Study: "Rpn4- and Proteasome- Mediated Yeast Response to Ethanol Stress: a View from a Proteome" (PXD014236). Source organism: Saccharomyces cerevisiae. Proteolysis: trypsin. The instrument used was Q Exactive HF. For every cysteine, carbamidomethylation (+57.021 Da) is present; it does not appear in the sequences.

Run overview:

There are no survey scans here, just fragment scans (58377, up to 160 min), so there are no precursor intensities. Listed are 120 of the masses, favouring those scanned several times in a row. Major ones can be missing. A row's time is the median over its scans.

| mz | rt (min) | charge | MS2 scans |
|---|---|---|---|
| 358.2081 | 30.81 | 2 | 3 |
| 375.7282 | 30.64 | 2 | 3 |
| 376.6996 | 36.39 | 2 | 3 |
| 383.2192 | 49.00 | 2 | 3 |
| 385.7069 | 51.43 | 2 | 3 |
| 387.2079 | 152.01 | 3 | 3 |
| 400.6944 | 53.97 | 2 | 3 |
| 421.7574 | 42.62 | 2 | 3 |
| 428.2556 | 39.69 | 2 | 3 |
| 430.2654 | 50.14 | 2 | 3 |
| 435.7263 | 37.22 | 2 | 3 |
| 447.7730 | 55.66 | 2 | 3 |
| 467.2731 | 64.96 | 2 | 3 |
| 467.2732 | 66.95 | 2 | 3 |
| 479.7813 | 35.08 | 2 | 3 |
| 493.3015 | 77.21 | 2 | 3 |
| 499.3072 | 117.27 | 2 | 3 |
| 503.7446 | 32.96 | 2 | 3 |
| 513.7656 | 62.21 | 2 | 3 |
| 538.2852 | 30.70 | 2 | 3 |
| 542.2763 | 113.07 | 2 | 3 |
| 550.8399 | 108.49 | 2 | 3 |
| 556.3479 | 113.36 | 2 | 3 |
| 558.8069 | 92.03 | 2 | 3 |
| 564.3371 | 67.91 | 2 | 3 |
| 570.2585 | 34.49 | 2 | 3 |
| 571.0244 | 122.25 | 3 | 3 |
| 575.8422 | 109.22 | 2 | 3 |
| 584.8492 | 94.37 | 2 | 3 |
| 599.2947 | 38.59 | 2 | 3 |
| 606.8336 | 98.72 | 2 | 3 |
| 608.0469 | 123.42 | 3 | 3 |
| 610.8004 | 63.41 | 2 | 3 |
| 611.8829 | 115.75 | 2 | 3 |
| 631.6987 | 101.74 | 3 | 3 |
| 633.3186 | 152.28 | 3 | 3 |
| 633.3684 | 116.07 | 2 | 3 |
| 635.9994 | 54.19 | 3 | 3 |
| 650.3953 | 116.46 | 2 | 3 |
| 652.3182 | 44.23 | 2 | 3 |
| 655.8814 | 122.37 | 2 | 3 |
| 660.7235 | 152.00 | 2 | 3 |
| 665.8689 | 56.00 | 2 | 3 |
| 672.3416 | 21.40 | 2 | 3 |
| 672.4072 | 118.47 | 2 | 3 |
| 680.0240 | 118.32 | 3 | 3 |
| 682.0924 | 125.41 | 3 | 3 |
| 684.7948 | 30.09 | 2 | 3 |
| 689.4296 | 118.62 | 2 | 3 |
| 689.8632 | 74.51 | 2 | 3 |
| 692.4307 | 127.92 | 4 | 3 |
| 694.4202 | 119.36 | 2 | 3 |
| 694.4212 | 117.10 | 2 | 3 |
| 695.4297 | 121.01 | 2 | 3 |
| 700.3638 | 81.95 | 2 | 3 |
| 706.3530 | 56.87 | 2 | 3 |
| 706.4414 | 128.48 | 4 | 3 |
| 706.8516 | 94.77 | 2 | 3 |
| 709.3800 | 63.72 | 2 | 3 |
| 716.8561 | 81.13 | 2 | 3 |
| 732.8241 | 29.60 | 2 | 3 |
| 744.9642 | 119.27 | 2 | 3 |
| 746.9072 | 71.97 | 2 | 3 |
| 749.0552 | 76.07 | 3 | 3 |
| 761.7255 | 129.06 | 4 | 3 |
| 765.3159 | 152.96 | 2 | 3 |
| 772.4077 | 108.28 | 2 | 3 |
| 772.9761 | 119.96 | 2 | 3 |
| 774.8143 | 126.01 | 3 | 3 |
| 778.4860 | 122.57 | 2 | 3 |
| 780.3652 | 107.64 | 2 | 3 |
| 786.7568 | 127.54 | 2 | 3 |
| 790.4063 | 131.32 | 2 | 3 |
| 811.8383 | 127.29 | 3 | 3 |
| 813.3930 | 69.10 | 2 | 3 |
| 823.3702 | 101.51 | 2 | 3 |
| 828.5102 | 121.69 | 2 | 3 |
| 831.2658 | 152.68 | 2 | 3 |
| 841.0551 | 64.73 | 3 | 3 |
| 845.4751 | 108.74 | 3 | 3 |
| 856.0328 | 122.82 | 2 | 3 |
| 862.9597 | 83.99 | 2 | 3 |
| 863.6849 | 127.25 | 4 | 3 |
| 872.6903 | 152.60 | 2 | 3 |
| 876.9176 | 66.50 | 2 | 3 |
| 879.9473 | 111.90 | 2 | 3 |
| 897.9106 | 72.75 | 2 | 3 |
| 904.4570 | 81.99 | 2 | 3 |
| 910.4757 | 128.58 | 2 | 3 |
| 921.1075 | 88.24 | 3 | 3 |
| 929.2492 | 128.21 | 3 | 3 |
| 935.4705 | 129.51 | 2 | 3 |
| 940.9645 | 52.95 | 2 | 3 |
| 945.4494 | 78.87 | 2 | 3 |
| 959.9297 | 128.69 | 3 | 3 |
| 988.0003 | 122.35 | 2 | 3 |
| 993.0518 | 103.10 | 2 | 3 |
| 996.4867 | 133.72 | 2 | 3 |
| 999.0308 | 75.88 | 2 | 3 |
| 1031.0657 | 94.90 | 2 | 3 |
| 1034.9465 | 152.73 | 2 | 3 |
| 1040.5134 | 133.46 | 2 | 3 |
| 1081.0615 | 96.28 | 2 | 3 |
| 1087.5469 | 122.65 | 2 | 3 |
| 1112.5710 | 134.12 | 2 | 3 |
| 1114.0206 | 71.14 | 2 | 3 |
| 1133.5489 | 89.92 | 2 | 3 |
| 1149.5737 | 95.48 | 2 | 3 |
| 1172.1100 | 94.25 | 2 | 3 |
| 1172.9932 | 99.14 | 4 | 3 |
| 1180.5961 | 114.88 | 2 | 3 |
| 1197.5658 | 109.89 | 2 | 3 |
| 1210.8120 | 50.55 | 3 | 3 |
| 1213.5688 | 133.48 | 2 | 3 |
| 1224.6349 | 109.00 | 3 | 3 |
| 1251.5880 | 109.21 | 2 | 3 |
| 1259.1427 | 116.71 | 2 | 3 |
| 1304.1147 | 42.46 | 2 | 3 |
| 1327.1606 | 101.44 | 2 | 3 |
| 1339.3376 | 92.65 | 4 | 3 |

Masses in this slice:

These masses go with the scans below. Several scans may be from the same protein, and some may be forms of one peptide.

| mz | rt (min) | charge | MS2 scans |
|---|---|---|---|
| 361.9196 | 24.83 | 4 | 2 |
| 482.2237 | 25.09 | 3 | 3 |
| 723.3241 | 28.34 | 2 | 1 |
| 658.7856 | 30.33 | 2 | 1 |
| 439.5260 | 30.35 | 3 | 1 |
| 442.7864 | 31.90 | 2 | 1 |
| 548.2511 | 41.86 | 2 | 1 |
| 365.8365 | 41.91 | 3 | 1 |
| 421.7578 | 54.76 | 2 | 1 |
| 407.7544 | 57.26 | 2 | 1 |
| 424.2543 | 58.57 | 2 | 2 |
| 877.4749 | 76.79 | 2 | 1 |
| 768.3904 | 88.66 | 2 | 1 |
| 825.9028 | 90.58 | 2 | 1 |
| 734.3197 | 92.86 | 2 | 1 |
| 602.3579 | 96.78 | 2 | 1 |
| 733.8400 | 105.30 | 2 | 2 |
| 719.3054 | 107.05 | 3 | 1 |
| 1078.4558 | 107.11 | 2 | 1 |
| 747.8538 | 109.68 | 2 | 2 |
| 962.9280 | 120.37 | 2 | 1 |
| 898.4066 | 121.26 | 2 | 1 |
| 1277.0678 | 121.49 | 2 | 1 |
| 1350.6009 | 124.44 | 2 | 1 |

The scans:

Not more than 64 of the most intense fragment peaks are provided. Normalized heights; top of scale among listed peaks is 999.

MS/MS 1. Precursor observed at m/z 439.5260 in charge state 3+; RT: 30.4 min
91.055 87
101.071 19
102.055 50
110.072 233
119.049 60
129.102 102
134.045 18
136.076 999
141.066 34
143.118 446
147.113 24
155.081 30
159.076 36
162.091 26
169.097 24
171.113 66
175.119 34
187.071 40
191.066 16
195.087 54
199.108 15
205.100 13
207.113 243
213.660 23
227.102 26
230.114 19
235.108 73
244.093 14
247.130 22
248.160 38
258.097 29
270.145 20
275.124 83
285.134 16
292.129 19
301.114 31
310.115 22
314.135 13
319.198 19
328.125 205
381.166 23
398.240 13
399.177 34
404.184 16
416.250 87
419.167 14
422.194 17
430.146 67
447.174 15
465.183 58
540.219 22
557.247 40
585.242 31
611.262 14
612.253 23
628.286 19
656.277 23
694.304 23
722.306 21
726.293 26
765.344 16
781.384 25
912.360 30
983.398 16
Suggested sequence: AVYAGENFHHGD
Confidence in the match: 99%
Protein: Enolase 2 (ENO2, P00925)
Peak labels: 102.055 -> immonium E | 110.072 -> immonium H | 134.045 -> y1 | 136.076 -> immonium Y | 143.118 -> a2 | 159.076 -> internal GE-28 | 171.113 -> b2 | 187.071 -> internal GE | 191.066 -> y2 | 195.087 -> internal HG | 207.113 -> internal YA-28 | 235.108 -> internal YA | 244.093 -> internal EN | 247.130 -> internal HH-28 | 275.124 -> internal HH | 285.134 -> internal FH | 292.129 -> internal YAG | 301.114 -> internal GEN | 310.115 -> y3-18 | 328.125 -> y3 | 399.177 -> internal NFH | 419.167 -> y7-18^2 | 422.194 -> internal FHH | 447.174 -> y4-18 | 465.183 -> y4 | 612.253 -> y5 | 726.293 -> y6 | 912.360 -> y8 | 983.398 -> y9

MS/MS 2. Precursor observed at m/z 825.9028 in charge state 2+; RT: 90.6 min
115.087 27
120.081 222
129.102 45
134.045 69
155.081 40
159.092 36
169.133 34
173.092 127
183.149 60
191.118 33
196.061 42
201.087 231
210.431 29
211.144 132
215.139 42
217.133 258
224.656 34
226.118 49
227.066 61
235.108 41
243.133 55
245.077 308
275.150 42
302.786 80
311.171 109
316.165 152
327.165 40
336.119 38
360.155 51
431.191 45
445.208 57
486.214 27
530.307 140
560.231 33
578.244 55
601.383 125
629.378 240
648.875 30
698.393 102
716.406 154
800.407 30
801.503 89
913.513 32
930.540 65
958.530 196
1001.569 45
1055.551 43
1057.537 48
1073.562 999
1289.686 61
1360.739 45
Suggested sequence: RYPIVSIEDPFAED
Confidence in the match: 90%
Protein: Enolase 2 (ENO2, P00925) (or a close relative)
Peak labels: 120.081 -> immonium F | 134.045 -> y1 | 173.092 -> internal AE-28 | 183.149 -> internal PI-28 | 201.087 -> internal AE | 211.144 -> internal PI | 215.139 -> internal IE-28 | 243.133 -> internal IE | 245.077 -> y2-18 | 316.165 -> internal PFA | 360.155 -> internal DPF | 431.191 -> internal DPFA | 445.208 -> internal PFAE | 530.307 -> b4 | 560.231 -> y5-18 | 578.244 -> y5 | 601.383 -> a5 | 629.378 -> b5 | 698.393 -> b6-18 | 716.406 -> b6 | 930.540 -> a8 | 958.530 -> b8 | 1055.551 -> b9-18 | 1073.562 -> b9

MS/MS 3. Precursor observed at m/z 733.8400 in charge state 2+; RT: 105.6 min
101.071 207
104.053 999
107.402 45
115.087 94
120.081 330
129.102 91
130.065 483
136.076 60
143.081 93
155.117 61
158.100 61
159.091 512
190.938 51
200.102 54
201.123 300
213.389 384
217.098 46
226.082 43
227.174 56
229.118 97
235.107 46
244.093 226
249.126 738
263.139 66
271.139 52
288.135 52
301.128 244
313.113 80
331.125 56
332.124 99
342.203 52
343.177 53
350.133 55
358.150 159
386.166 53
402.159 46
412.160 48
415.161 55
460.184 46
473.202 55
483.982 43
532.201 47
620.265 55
Suggested sequence: AAQDSFAANWGVMV
Confidence in the match: 70%
Protein: Enolase 2 (ENO2, P00925), if the peptide is right
Peak labels: 101.071 -> immonium Q | 104.053 -> immonium M | 115.087 -> a2 | 120.081 -> immonium F | 143.081 -> b2 | 159.091 -> immonium W | 200.102 -> internal AQ | 217.098 -> internal SF-18 | 235.107 -> internal SF | 244.093 -> internal QD | 249.126 -> y2 | 271.139 -> b3 | 288.135 -> internal GVM | 301.128 -> internal NW | 313.113 -> internal QDS-18 | 331.125 -> internal QDS | 332.124 -> internal DSF-18 | 343.177 -> internal WGV | 350.133 -> internal DSF | 358.150 -> internal NWG | 386.166 -> b4 | 402.159 -> internal AQDS | 473.202 -> b5 | 620.265 -> b6

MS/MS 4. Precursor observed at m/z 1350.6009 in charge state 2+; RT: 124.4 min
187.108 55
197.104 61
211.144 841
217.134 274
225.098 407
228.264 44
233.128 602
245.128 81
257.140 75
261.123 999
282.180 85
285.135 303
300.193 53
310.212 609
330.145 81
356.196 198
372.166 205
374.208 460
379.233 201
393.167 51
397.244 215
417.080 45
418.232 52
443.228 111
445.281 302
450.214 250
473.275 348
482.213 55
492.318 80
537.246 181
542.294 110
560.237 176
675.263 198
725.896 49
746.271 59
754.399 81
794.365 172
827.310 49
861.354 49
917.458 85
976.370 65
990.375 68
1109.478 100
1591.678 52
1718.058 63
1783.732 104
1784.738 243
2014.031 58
Suggested sequence: YPIVSIEDPFAEDDWEAWSHFF
Confidence in the match: 90%
Protein: Enolase 2 (ENO2, P00925) (or a close relative)
Peak labels: 233.128 -> a2 | 261.123 -> b2 | 282.180 -> internal IVS-18 | 300.193 -> internal IVS | 310.212 -> internal PIV | 356.196 -> b3-18 | 372.166 -> internal SHF | 374.208 -> b3 | 397.244 -> internal PIVS | 445.281 -> a4 | 450.214 -> y3 | 473.275 -> b4 | 482.213 -> internal AWSH | 537.246 -> y4 | 542.294 -> b5-18 | 560.237 -> internal PFAED | 675.263 -> internal PFAEDD | 794.365 -> y6 | 917.458 -> b8 | 1109.478 -> y8 | 1783.732 -> y14

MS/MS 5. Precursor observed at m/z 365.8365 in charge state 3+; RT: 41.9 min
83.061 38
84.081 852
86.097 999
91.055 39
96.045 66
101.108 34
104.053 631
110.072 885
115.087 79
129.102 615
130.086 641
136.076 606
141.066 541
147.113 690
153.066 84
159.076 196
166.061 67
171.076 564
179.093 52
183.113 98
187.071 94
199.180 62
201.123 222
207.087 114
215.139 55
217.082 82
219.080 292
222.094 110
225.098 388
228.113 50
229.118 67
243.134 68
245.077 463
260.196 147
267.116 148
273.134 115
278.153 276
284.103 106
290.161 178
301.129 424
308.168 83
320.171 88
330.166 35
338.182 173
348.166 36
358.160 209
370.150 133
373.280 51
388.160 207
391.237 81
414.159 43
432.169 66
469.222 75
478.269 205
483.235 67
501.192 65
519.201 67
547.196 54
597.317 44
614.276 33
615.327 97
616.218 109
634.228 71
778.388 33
Suggested sequence: ADMYHSLMK
Confidence in the match: 99%
Protein: Enolase 2 (ENO2, P00925)
Peak labels: 84.081 -> immonium K-17 | 86.097 -> immonium L/I | 101.108 -> immonium K | 104.053 -> immonium M | 110.072 -> immonium H | 129.102 -> y1-18 | 130.086 -> y1-17 | 136.076 -> immonium Y | 147.113 -> y1 | 159.076 -> a2 | 183.113 -> internal SL-18 | 187.071 -> b2 | 201.123 -> internal SL | 207.087 -> internal HS-18 | 225.098 -> internal HS | 273.134 -> internal YH-28 | 278.153 -> y2 | 301.129 -> internal YH | 308.168 -> y5^2 | 320.171 -> internal HSL-18 | 338.182 -> internal HSL | 370.150 -> internal YHS-18 | 388.160 -> internal YHS | 391.237 -> y3 | 432.169 -> internal MYH | 469.222 -> internal HSLM | 478.269 -> y4 | 519.201 -> internal MYHS | 547.196 -> internal DMYH | 597.317 -> y5-18 | 615.327 -> y5 | 778.388 -> y6

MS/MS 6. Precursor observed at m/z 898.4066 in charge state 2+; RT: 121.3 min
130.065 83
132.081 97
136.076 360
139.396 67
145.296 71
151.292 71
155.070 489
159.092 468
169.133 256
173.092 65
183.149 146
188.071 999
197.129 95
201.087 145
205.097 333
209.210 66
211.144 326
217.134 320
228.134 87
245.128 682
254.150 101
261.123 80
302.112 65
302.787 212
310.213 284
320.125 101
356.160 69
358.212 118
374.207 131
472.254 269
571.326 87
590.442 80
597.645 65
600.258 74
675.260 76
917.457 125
Compared with scan 4, this peptide measures about 904.39 Da lighter. Recurring here: that scan's b2, b3 and b8. Moved by the same mass: scan 4's y8 to 205.097 (y1 here).
Suggested sequence: YPIVSIEDPFAEDDW
Confidence in the match: 90%
Protein: Enolase 2 (ENO2, P00925) (or a close relative)
Peak labels: 136.076 -> immonium Y | 159.092 -> immonium W | 205.097 -> y1 | 261.123 -> b2 | 302.112 -> y2-18 | 310.213 -> internal PIV | 320.125 -> y2 | 374.207 -> b3 | 675.260 -> internal PFAEDD | 917.457 -> b8

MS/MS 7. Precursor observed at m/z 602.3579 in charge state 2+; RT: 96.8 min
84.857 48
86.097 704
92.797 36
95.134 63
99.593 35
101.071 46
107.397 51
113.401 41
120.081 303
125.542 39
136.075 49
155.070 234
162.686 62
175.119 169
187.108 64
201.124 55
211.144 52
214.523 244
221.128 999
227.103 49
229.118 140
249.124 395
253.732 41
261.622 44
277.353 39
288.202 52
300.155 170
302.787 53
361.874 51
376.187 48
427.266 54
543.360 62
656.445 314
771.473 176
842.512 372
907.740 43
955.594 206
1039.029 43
Suggested sequence: TFIADLVVGLR
Confidence in the match: 99%
Protein: Enolase 2 (ENO2, P00925) (or a close relative)
Peak labels: 86.097 -> immonium L/I | 120.081 -> immonium F | 175.119 -> y1 | 201.124 -> internal DL-28 | 221.128 -> a2 | 229.118 -> internal DL | 249.124 -> b2 | 288.202 -> y2 | 300.155 -> internal IAD | 427.266 -> y4-17 | 543.360 -> y5 | 656.445 -> y6 | 771.473 -> y7 | 842.512 -> y8 | 955.594 -> y9

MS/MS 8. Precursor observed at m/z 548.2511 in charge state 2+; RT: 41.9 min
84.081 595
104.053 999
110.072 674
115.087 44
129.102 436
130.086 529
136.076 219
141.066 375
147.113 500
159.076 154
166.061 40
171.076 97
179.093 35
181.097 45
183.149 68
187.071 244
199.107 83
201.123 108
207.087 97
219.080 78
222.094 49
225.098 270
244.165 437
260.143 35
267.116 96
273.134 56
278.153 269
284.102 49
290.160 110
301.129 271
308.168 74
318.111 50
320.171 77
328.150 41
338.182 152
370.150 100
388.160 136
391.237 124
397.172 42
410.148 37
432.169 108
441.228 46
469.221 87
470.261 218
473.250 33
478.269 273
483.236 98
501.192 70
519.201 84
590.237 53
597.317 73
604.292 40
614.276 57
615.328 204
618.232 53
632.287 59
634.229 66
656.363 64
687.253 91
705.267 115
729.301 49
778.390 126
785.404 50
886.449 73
Same neutral mass as scan 5, at another charge and at about the same time. Shared peaks include scan 5's b2, y1, y2, y3, y4, y5, y5^2 and y6.
Suggested sequence: ADMYHSLMK
Confidence in the match: 99%
Protein: Enolase 2 (ENO2, P00925)
Peak labels: 84.081 -> immonium K-17 | 104.053 -> immonium M | 110.072 -> immonium H | 129.102 -> y1-18 | 130.086 -> y1-17 | 136.076 -> immonium Y | 147.113 -> y1 | 159.076 -> a2 | 187.071 -> b2 | 201.123 -> internal SL | 207.087 -> internal HS-18 | 225.098 -> internal HS | 260.143 -> y2-18 | 273.134 -> internal YH-28 | 278.153 -> y2 | 301.129 -> internal YH | 308.168 -> y5^2 | 318.111 -> b3 | 320.171 -> internal HSL-18 | 338.182 -> internal HSL | 370.150 -> internal YHS-18 | 388.160 -> internal YHS | 391.237 -> y3 | 432.169 -> internal MYH | 469.221 -> internal HSLM | 478.269 -> y4 | 519.201 -> internal MYHS | 590.237 -> a5 | 597.317 -> y5-18 | 615.328 -> y5 | 618.232 -> b5 | 687.253 -> b6-18 | 705.267 -> b6 | 778.390 -> y6

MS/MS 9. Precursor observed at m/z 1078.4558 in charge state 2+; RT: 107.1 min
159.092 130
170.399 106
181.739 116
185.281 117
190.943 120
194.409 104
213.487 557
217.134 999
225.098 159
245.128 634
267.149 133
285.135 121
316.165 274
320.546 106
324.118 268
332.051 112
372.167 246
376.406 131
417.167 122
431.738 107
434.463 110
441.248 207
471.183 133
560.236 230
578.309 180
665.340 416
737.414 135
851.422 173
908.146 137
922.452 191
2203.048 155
Suggested sequence: EDPFAEDDWEAWSHFFK
Confidence in the match: 90%
Protein: Enolase 2 (ENO2, P00925) (or a close relative)
Peak labels: 159.092 -> immonium W | 316.165 -> internal PFA | 324.118 -> b3-18 | 372.167 -> internal SHF | 441.248 -> y3 | 471.183 -> b4-18 | 560.236 -> b5 | 578.309 -> y4 | 665.340 -> y5 | 851.422 -> y6 | 922.452 -> y7

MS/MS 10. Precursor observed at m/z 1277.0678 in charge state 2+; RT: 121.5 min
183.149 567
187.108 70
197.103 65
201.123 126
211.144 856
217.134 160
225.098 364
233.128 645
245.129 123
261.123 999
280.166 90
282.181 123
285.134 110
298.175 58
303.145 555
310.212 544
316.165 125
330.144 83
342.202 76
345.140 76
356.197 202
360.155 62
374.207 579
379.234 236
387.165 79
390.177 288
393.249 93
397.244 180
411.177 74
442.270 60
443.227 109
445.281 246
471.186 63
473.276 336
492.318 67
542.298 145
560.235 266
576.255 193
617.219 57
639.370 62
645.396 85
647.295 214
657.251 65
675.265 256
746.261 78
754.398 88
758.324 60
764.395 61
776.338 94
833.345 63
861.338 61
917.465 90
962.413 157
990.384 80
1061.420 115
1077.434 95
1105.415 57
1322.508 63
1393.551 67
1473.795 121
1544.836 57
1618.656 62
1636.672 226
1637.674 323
Against scan 4, this peptide measures about 147.07 Da lighter. The peaks in common include that scan's b2, b3, b4 and b8. Shifted by that mass: scan 4's y3 to 303.145 (y2 here), y4 to 390.177 (y3 here), y6 to 647.295 (y5 here), y8 to 962.413 (y7 here), y14 to 1636.672 (y13 here).
Suggested sequence: YPIVSIEDPFAEDDWEAWSHF
Confidence in the match: 99%
Protein: Enolase 2 (ENO2, P00925) (or a close relative)
Peak labels: 183.149 -> internal PI-28 | 187.108 -> internal VS | 197.103 -> internal SH-28 | 201.123 -> internal SI | 211.144 -> internal PI | 217.134 -> internal PF-28 | 225.098 -> internal SH | 233.128 -> a2 | 245.129 -> internal PF | 261.123 -> b2 | 285.134 -> y2-18 | 303.145 -> y2 | 310.212 -> internal PIV | 316.165 -> internal PFA | 356.197 -> b3-18 | 360.155 -> internal DPF | 374.207 -> b3 | 387.165 -> internal WEA | 390.177 -> y3 | 397.244 -> internal PIVS | 411.177 -> internal WSH | 445.281 -> a4 | 473.276 -> b4 | 542.298 -> b5-18 | 560.235 -> internal PFAED | 576.255 -> y4 | 639.370 -> internal PIVSIE | 647.295 -> y5 | 675.265 -> internal PFAEDD | 758.324 -> y6-18 | 776.338 -> y6 | 917.465 -> b8 | 962.413 -> y7 | 1077.434 -> y8 | 1618.656 -> y13-18 | 1636.672 -> y13 | 1637.674 -> y13 iso1

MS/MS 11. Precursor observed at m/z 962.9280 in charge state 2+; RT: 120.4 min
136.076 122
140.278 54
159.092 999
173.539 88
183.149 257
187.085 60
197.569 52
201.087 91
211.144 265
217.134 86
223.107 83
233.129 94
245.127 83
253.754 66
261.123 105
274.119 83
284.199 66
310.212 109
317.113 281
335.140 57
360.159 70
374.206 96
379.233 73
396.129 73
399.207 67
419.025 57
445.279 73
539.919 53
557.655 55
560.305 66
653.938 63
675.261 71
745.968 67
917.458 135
Compared with scan 6, this peptide measures about 129.04 Da heavier. Shared peaks include scan 6's b2, b3 and b8.
Suggested sequence: YPIVSIEDPFAEDDWE
Confidence in the match: 65%
Protein: Enolase 2 (ENO2, P00925) (or a close relative), if the peptide is right
Peak labels: 136.076 -> immonium Y | 159.092 -> immonium W | 233.129 -> a2 | 261.123 -> b2 | 310.212 -> internal PIV | 374.206 -> b3 | 560.305 -> b5 | 675.261 -> internal PFAEDD | 917.458 -> b8

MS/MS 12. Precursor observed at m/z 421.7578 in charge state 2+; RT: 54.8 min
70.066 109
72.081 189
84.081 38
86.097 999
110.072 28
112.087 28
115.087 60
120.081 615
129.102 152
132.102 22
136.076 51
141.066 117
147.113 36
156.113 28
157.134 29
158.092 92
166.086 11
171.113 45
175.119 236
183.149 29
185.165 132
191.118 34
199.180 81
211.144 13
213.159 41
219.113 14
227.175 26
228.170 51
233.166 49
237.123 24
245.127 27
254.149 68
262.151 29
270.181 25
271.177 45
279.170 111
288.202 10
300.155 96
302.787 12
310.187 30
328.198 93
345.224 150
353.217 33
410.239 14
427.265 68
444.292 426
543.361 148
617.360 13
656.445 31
Against scan 7, this peptide measures about 361.20 Da lighter. Shared peaks include scan 7's y1, y2, y5 and y6.
Suggested sequence: ADLVVGLR
Confidence in the match: 99%
Protein: Enolase 2 (ENO2, P00925) (or a close relative)
Peak labels: 72.081 -> immonium V | 86.097 -> immonium L/I | 112.087 -> immonium R-17 | 158.092 -> y1-17 | 171.113 -> internal GL | 175.119 -> y1 | 185.165 -> internal LV-28 | 213.159 -> internal LV | 270.181 -> internal VGL | 271.177 -> y2-17 | 288.202 -> y2 | 300.155 -> b3 | 328.198 -> y3-17 | 345.224 -> y3 | 427.265 -> y4-17 | 444.292 -> y4 | 543.361 -> y5 | 656.445 -> y6

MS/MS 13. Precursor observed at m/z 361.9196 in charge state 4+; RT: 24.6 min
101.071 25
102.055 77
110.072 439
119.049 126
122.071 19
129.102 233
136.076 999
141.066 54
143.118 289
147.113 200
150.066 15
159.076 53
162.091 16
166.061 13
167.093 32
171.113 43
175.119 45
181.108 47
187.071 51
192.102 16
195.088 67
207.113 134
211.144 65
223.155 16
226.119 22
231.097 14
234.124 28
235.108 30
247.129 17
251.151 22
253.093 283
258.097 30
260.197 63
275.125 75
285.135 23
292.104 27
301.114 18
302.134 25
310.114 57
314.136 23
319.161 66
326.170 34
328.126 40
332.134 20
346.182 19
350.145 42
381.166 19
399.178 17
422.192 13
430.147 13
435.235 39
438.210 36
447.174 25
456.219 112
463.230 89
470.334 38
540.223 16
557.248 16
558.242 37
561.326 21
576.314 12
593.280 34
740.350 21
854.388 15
Relative to scan 1, the neutral mass is about 128.09 Da heavier. The peaks in common include scan 1's b2. Moved by the same mass: that scan's y2 to 319.161 (y3 here), y3 to 456.219 (y4 here), y4 to 593.280 (y5 here), y5 to 740.350 (y6 here), y6 to 854.388 (y7 here).
Suggested sequence: AVYAGENFHHGDK
Confidence in the match: 99%
Protein: Enolase 2 (ENO2, P00925)
Peak labels: 102.055 -> immonium E | 110.072 -> immonium H | 129.102 -> y1-18 | 136.076 -> immonium Y | 143.118 -> a2 | 147.113 -> y1 | 159.076 -> internal GE-28 | 167.093 -> internal HG-28 | 171.113 -> b2 | 187.071 -> internal GE | 195.088 -> internal HG | 207.113 -> internal YA-28 | 235.108 -> internal YA | 247.129 -> internal HH-28 | 275.125 -> internal HH | 285.135 -> internal FH | 301.114 -> internal GEN | 302.134 -> y3-17 | 310.114 -> internal HGD | 319.161 -> y3 | 399.178 -> internal NFH | 422.192 -> internal FHH | 438.210 -> y4-18 | 447.174 -> internal HHGD | 456.219 -> y4 | 593.280 -> y5 | 740.350 -> y6 | 854.388 -> y7

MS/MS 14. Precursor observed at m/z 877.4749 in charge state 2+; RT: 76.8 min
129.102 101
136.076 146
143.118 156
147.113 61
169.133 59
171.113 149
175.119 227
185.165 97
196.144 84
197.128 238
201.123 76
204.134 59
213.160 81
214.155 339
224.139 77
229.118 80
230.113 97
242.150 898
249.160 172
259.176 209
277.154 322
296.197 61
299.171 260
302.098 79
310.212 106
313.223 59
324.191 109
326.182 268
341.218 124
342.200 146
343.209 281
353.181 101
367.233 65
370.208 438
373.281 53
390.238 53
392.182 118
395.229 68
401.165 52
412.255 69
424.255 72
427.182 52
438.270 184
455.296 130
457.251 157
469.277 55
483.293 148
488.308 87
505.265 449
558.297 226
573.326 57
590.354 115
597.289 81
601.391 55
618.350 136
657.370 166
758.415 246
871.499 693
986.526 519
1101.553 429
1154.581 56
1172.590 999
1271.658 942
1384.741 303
Suggested sequence: AGIQIVADDLTVTNPAR
Confidence in the match: 99%
Protein: Enolase 2 (ENO2, P00925)
Peak labels: 143.118 -> internal GI-28 | 171.113 -> internal GI | 175.119 -> y1 | 185.165 -> internal IV-28 | 201.123 -> internal TV | 213.160 -> internal IV | 214.155 -> a3 | 224.139 -> b3-18 | 229.118 -> internal DL | 242.150 -> b3 | 299.171 -> internal GIQ | 302.098 -> internal ADD | 326.182 -> y3-17 | 341.218 -> internal QIV | 343.209 -> y3 | 353.181 -> b4-17 | 370.208 -> b4 | 401.165 -> internal VADD | 412.255 -> internal GIQI | 455.296 -> a5 | 457.251 -> y4 | 483.293 -> b5 | 558.297 -> y5 | 657.370 -> y6 | 758.415 -> y7 | 871.499 -> y8 | 986.526 -> y9 | 1101.553 -> y10 | 1154.581 -> y11-18 | 1172.590 -> y11 | 1271.658 -> y12 | 1384.741 -> y13

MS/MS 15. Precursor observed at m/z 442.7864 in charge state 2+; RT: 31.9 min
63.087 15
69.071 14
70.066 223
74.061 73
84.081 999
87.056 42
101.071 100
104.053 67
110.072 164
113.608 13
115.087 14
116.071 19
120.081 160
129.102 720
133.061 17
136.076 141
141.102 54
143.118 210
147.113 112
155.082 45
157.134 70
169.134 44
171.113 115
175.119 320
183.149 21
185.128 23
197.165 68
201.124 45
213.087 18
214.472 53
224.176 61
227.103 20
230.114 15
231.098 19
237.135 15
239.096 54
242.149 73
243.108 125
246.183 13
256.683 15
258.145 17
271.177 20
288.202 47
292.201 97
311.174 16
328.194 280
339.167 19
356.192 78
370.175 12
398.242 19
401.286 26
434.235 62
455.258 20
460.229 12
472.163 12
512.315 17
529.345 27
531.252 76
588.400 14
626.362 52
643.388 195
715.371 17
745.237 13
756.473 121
Suggested sequence: KLNQLLR
Confidence in the match: 99%
Protein: Enolase 2 (ENO2, P00925) (or a close relative)
Peak labels: 84.081 -> immonium K-17 | 87.056 -> immonium N | 101.071 -> immonium Q | 175.119 -> y1 | 224.176 -> b2-18 | 271.177 -> y2-17 | 288.202 -> y2 | 401.286 -> y3 | 512.315 -> y4-17 | 529.345 -> y4 | 626.362 -> y5-17 | 643.388 -> y5 | 756.473 -> y6

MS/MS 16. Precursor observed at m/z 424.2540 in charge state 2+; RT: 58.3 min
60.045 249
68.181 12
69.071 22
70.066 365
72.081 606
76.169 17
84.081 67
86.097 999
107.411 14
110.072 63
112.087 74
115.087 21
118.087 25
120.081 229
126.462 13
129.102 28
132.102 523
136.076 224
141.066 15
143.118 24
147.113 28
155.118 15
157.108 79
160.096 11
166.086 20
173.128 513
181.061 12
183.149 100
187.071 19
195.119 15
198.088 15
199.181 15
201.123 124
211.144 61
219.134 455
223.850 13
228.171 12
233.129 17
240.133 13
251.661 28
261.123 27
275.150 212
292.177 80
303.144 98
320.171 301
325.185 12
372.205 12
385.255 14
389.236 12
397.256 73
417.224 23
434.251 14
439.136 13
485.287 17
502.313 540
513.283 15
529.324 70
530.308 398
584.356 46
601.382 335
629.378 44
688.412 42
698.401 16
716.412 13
Compared with scan 2, the neutral mass is about 803.30 Da lighter. Recurring here: scan 2's b4, b5 and b6.
Suggested sequence: RYPIVSI
Confidence in the match: 95%
Protein: Enolase 2 (ENO2, P00925) (or a close relative)
Peak labels: 60.045 -> immonium S | 70.066 -> immonium P | 72.081 -> immonium V | 86.097 -> immonium L/I | 112.087 -> immonium R-17 | 132.102 -> y1 | 136.076 -> immonium Y | 183.149 -> internal PI-28 | 201.123 -> y2-18 | 211.144 -> internal PI | 219.134 -> y2 | 233.129 -> internal YP-28 | 261.123 -> internal YP | 292.177 -> a2 | 303.144 -> b2-17 | 320.171 -> b2 | 417.224 -> b3 | 502.313 -> a4 | 513.283 -> b4-17 | 530.308 -> b4 | 601.382 -> a5 | 629.378 -> b5 | 688.412 -> a6 | 698.401 -> b6-18 | 716.412 -> b6

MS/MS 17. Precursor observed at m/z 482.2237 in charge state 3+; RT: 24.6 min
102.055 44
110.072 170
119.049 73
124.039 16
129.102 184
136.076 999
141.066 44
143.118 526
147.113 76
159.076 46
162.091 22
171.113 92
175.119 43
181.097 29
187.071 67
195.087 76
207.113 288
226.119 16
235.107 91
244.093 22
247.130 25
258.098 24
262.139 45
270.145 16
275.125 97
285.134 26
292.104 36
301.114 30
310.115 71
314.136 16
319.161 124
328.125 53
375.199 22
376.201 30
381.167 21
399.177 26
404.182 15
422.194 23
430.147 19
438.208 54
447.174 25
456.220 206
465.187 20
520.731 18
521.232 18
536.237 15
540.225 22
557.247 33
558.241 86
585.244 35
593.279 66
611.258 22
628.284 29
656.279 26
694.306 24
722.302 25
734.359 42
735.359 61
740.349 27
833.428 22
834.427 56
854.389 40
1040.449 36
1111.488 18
The same neutral mass as scan 13, at another charge and at about the same time. Shared peaks include that scan's b2, y1, y3, y4, y5, y6 and y7.
Suggested sequence: AVYAGENFHHGDK
Confidence in the match: 99%
Protein: Enolase 2 (ENO2, P00925)
Peak labels: 102.055 -> immonium E | 110.072 -> immonium H | 129.102 -> y1-18 | 136.076 -> immonium Y | 143.118 -> a2 | 147.113 -> y1 | 159.076 -> internal GE-28 | 171.113 -> b2 | 187.071 -> internal GE | 195.087 -> internal HG | 207.113 -> internal YA-28 | 235.107 -> internal YA | 244.093 -> internal EN | 247.130 -> internal HH-28 | 262.139 -> y2 | 275.125 -> internal HH | 285.134 -> internal FH | 301.114 -> internal GEN | 310.115 -> internal HGD | 319.161 -> y3 | 399.177 -> internal NFH | 422.194 -> internal FHH | 438.208 -> y4-18 | 447.174 -> internal HHGD | 456.220 -> y4 | 520.731 -> y9^2 | 521.232 -> y9^2 iso1 | 536.237 -> internal NFHH | 593.279 -> y5 | 740.349 -> y6 | 854.389 -> y7 | 1040.449 -> y9 | 1111.488 -> y10

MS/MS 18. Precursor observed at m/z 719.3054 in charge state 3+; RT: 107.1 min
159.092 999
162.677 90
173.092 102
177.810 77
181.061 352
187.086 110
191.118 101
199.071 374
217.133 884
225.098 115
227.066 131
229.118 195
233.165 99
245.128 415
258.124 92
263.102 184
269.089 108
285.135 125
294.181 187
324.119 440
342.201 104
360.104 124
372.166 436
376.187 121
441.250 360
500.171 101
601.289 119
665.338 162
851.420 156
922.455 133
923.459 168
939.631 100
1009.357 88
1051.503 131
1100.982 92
Same neutral mass as scan 9, in a different charge state and at about the same time. Shared peaks include that scan's y3, y5, y6 and y7.
Suggested sequence: EDPFAEDDWEAWSHFFK
Confidence in the match: 90%
Protein: Enolase 2 (ENO2, P00925) (or a close relative)
Peak labels: 159.092 -> immonium W | 227.066 -> b2-18 | 294.181 -> y2 | 324.119 -> b3-18 | 360.104 -> internal EDD | 372.166 -> internal SHF | 441.250 -> y3 | 665.338 -> y5 | 851.420 -> y6 | 922.455 -> y7 | 1051.503 -> y8

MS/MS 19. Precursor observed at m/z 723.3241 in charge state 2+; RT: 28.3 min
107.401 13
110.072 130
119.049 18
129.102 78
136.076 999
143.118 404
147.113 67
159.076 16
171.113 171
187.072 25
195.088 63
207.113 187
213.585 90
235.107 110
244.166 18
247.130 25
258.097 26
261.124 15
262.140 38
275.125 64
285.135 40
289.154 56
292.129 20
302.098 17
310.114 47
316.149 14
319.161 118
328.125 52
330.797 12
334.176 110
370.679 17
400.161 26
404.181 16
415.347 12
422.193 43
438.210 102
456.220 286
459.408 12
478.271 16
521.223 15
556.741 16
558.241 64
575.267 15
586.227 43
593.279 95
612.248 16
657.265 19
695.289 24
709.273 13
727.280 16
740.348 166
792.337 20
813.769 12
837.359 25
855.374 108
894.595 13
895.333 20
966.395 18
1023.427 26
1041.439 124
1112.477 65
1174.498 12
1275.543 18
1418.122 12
Relative to scan 13, the neutral mass is about 0.98 Da heavier. The peaks in common include that scan's b2, y1, y3, y4, y5 and y6. Moved by the same mass: scan 13's y7 to 855.374.
Suggested sequence: AVYAGEN(deam)FHHGDK
Confidence in the match: 99%
Protein: Enolase 2 (ENO2, P00925)
Peak labels: 110.072 -> immonium H | 129.102 -> y1-18 | 136.076 -> immonium Y | 143.118 -> a2 | 147.113 -> y1 | 159.076 -> internal GE-28 | 171.113 -> b2 | 187.072 -> internal GE | 195.088 -> internal HG | 207.113 -> internal YA-28 | 235.107 -> internal YA | 247.130 -> internal HH-28 | 262.140 -> y2 | 275.125 -> internal HH | 285.135 -> internal FH | 292.129 -> internal YAG | 302.098 -> internal GEN(deam) | 310.114 -> internal HGD | 319.161 -> y3 | 334.176 -> b3 | 370.679 -> y6^2 | 400.161 -> internal N(deam)FH | 422.193 -> internal FHH | 438.210 -> y4-18 | 456.220 -> y4 | 521.223 -> y9^2 | 556.741 -> y10^2 | 575.267 -> y5-18 | 593.279 -> y5 | 740.348 -> y6 | 837.359 -> y7-18 | 855.374 -> y7 | 1023.427 -> y9-18 | 1041.439 -> y9 | 1112.477 -> y10 | 1275.543 -> y11

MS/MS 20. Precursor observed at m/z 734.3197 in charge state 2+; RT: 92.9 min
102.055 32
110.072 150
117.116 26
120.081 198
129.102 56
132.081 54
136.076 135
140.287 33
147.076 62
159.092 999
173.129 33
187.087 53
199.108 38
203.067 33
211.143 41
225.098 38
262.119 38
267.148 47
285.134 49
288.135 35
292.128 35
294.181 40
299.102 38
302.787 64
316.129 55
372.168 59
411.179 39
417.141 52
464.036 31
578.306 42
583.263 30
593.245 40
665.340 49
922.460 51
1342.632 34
Against scan 18, this peptide measures about 688.27 Da lighter. Shared peaks include scan 18's y2, y5 and y7.
Suggested sequence: DDWEAWSHFFK
Confidence in the match: 80%
Protein: Enolase 2 (ENO2, P00925) (or a close relative), if the peptide is right
Peak labels: 102.055 -> immonium E | 110.072 -> immonium H | 120.081 -> immonium F | 129.102 -> y1-18 | 159.092 -> immonium W | 203.067 -> a2 | 225.098 -> internal SH | 285.134 -> internal HF | 288.135 -> internal WE-28 | 294.181 -> y2 | 316.129 -> internal WE | 372.168 -> internal SHF | 411.179 -> internal WSH | 417.141 -> b3 | 578.306 -> y4 | 665.340 -> y5 | 922.460 -> y7

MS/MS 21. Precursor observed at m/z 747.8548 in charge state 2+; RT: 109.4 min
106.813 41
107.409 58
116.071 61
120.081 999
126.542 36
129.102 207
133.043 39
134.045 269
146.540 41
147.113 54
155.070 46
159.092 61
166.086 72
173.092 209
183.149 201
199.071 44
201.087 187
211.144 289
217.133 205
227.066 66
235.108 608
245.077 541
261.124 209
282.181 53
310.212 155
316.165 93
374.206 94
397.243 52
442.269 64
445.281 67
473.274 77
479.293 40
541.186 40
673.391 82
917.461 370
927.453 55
Relative to scan 2, the neutral mass is about 156.10 Da lighter. The peaks in common include scan 2's y1. Shifted by that mass: that scan's b4 to 374.206 (b3 here), b5 to 473.274 (b4 here), b9 to 917.461 (b8 here).
Suggested sequence: YPIVSIEDPFAED
Confidence in the match: 99%
Protein: Enolase 2 (ENO2, P00925) (or a close relative)
Peak labels: 120.081 -> immonium F | 134.045 -> y1 | 173.092 -> internal AE-28 | 183.149 -> internal PI-28 | 201.087 -> internal AE | 211.144 -> internal PI | 245.077 -> y2-18 | 261.124 -> b2 | 310.212 -> internal PIV | 316.165 -> internal PFA | 374.206 -> b3 | 397.243 -> internal PIVS | 445.281 -> a4 | 473.274 -> b4 | 673.391 -> b6 | 917.461 -> b8

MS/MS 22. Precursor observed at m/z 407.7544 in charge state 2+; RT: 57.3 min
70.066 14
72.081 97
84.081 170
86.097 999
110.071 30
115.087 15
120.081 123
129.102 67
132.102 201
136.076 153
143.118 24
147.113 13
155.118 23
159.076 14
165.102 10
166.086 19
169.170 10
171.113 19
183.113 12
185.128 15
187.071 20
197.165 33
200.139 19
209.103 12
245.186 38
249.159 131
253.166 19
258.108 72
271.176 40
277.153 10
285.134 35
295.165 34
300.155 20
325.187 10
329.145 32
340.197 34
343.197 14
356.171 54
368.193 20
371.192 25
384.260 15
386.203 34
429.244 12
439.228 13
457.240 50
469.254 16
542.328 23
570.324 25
Suggested sequence: KAADALLL
Confidence in the match: 99%
Protein: Enolase 2 (ENO2, P00925) (or a close relative)
Peak labels: 84.081 -> immonium K-17 | 86.097 -> immonium L/I | 132.102 -> y1 | 159.076 -> internal AD-28 | 183.113 -> b2-17 | 185.128 -> internal AL | 187.071 -> internal AD | 200.139 -> b2 | 245.186 -> y2 | 253.166 -> b3-18 | 258.108 -> internal AAD | 271.176 -> b3 | 277.153 -> b6-17^2 | 300.155 -> internal DAL | 329.145 -> internal AADA | 368.193 -> b4-18 | 371.192 -> internal ADAL | 386.203 -> b4 | 429.244 -> a5 | 439.228 -> b5-18 | 457.240 -> b5 | 542.328 -> a6 | 570.324 -> b6

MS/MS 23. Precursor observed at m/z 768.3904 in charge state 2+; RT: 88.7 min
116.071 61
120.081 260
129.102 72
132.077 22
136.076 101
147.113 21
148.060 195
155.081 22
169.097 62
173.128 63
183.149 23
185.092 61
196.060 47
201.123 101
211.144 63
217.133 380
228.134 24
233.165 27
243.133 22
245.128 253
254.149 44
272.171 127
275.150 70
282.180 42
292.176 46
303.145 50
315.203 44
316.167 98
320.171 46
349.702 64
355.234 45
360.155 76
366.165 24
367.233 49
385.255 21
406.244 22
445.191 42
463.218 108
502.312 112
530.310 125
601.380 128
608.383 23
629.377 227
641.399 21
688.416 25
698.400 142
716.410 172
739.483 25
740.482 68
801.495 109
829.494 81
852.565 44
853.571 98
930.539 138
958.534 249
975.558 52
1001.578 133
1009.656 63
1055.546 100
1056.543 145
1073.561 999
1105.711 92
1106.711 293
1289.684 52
Against scan 2, the neutral mass is about 115.02 Da lighter. Recurring here: that scan's b4, b5, b6, b8 and b9. Shifted by that mass: scan 2's y5 to 463.218 (y4 here).
Suggested sequence: RYPIVSIEDPFAE
Confidence in the match: 99%
Protein: Enolase 2 (ENO2, P00925) (or a close relative)
Peak labels: 120.081 -> immonium F | 136.076 -> immonium Y | 148.060 -> y1 | 173.128 -> internal SI-28 | 183.149 -> internal PI-28 | 201.123 -> internal SI | 211.144 -> internal PI | 217.133 -> internal PF-28 | 243.133 -> internal IE | 245.128 -> internal PF | 292.176 -> a2 | 303.145 -> b2-17 | 316.167 -> internal PFA | 320.171 -> b2 | 349.702 -> b6-18^2 | 360.155 -> internal DPF | 366.165 -> y3 | 406.244 -> b7-18^2 | 445.191 -> internal SIED | 463.218 -> y4 | 502.312 -> a4 | 530.310 -> b4 | 601.380 -> a5 | 629.377 -> b5 | 688.416 -> a6 | 698.400 -> b6-18 | 716.410 -> b6 | 801.495 -> a7 | 829.494 -> b7 | 930.539 -> a8 | 958.534 -> b8 | 1055.546 -> b9-18 | 1056.543 -> b9-17 | 1073.561 -> b9

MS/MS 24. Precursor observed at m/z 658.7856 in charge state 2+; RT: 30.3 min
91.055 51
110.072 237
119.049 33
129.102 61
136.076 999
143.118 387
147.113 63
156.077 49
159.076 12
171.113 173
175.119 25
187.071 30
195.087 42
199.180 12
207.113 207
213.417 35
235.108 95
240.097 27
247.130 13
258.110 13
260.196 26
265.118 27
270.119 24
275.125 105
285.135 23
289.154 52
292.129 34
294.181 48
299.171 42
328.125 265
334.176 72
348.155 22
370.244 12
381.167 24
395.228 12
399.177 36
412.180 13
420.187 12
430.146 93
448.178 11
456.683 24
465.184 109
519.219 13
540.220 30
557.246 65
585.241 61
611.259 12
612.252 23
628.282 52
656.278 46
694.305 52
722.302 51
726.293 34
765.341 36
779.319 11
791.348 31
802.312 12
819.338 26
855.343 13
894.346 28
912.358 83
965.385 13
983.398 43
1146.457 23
Same neutral mass as scan 1, at another charge and at about the same time. Shared peaks include that scan's b2, y3, y4, y5, y6, y8 and y9.
Suggested sequence: AVYAGENFHHGD
Confidence in the match: 99%
Protein: Enolase 2 (ENO2, P00925)
Peak labels: 110.072 -> immonium H | 136.076 -> immonium Y | 143.118 -> a2 | 159.076 -> internal GE-28 | 171.113 -> b2 | 187.071 -> internal GE | 195.087 -> internal HG | 207.113 -> internal YA-28 | 235.108 -> internal YA | 240.097 -> internal AGE-18 | 247.130 -> internal HH-28 | 258.110 -> internal AGE | 275.125 -> internal HH | 285.135 -> internal FH | 292.129 -> internal YAG | 328.125 -> y3 | 334.176 -> b3 | 399.177 -> internal NFH | 456.683 -> y8^2 | 465.184 -> y4 | 612.252 -> y5 | 726.293 -> y6 | 855.343 -> y7 | 894.346 -> y8-18 | 912.358 -> y8 | 965.385 -> y9-18 | 983.398 -> y9 | 1146.457 -> y10

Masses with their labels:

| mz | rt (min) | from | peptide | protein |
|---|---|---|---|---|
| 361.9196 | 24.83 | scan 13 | AVYAGENFHHGDK | ENO2 |
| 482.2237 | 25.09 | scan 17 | AVYAGENFHHGDK | ENO2 |
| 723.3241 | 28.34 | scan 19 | AVYAGEN(deam)FHHGDK | ENO2 |
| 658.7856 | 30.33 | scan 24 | AVYAGENFHHGD | ENO2 |
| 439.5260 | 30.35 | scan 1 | AVYAGENFHHGD | ENO2 |
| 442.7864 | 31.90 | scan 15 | KLNQLLR | ENO2 (or a close relative) |
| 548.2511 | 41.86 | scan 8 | ADMYHSLMK | ENO2 |
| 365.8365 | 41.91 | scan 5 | ADMYHSLMK | ENO2 |
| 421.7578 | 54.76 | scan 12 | ADLVVGLR | ENO2 (or a close relative) |
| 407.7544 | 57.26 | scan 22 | KAADALLL | ENO2 (or a close relative) |
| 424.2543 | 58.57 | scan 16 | RYPIVSI | ENO2 (or a close relative) |
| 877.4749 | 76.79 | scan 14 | AGIQIVADDLTVTNPAR | ENO2 |
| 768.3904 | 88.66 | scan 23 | RYPIVSIEDPFAE | ENO2 (or a close relative) |
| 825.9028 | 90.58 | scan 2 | RYPIVSIEDPFAED | ENO2 (or a close relative) |
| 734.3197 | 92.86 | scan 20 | DDWEAWSHFFK (uncertain) | ENO2 (or a close relative), if the peptide is right |
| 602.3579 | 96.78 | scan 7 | TFIADLVVGLR | ENO2 (or a close relative) |
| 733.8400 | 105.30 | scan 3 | AAQDSFAANWGVMV (uncertain) | ENO2, if the peptide is right |
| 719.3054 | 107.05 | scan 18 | EDPFAEDDWEAWSHFFK | ENO2 (or a close relative) |
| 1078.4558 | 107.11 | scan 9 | EDPFAEDDWEAWSHFFK | ENO2 (or a close relative) |
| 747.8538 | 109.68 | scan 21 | YPIVSIEDPFAED | ENO2 (or a close relative) |
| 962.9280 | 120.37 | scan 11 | YPIVSIEDPFAEDDWE (uncertain) | ENO2 (or a close relative), if the peptide is right |
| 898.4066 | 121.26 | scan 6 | YPIVSIEDPFAEDDW | ENO2 (or a close relative) |
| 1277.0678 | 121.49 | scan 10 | YPIVSIEDPFAEDDWEAWSHF | ENO2 (or a close relative) |
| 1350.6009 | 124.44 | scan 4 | YPIVSIEDPFAEDDWEAWSHFF | ENO2 (or a close relative) |

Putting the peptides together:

- Scans 1, 2, 4, 5, 6, 7, 8, 9, 10, 12, 13, 14, 15, 16, 17, 18, 19, 21, 22, 23 and 24: 16 peptides of Enolase 2 (ENO2, P00925). These scans cover residues 280-312, 314-330, 338-345, 382-392, 409-415 and 424-436 of its 437 residues. 12 of the peptides could also come from a close relative. Scans 3, 11 and 20 may belong here too.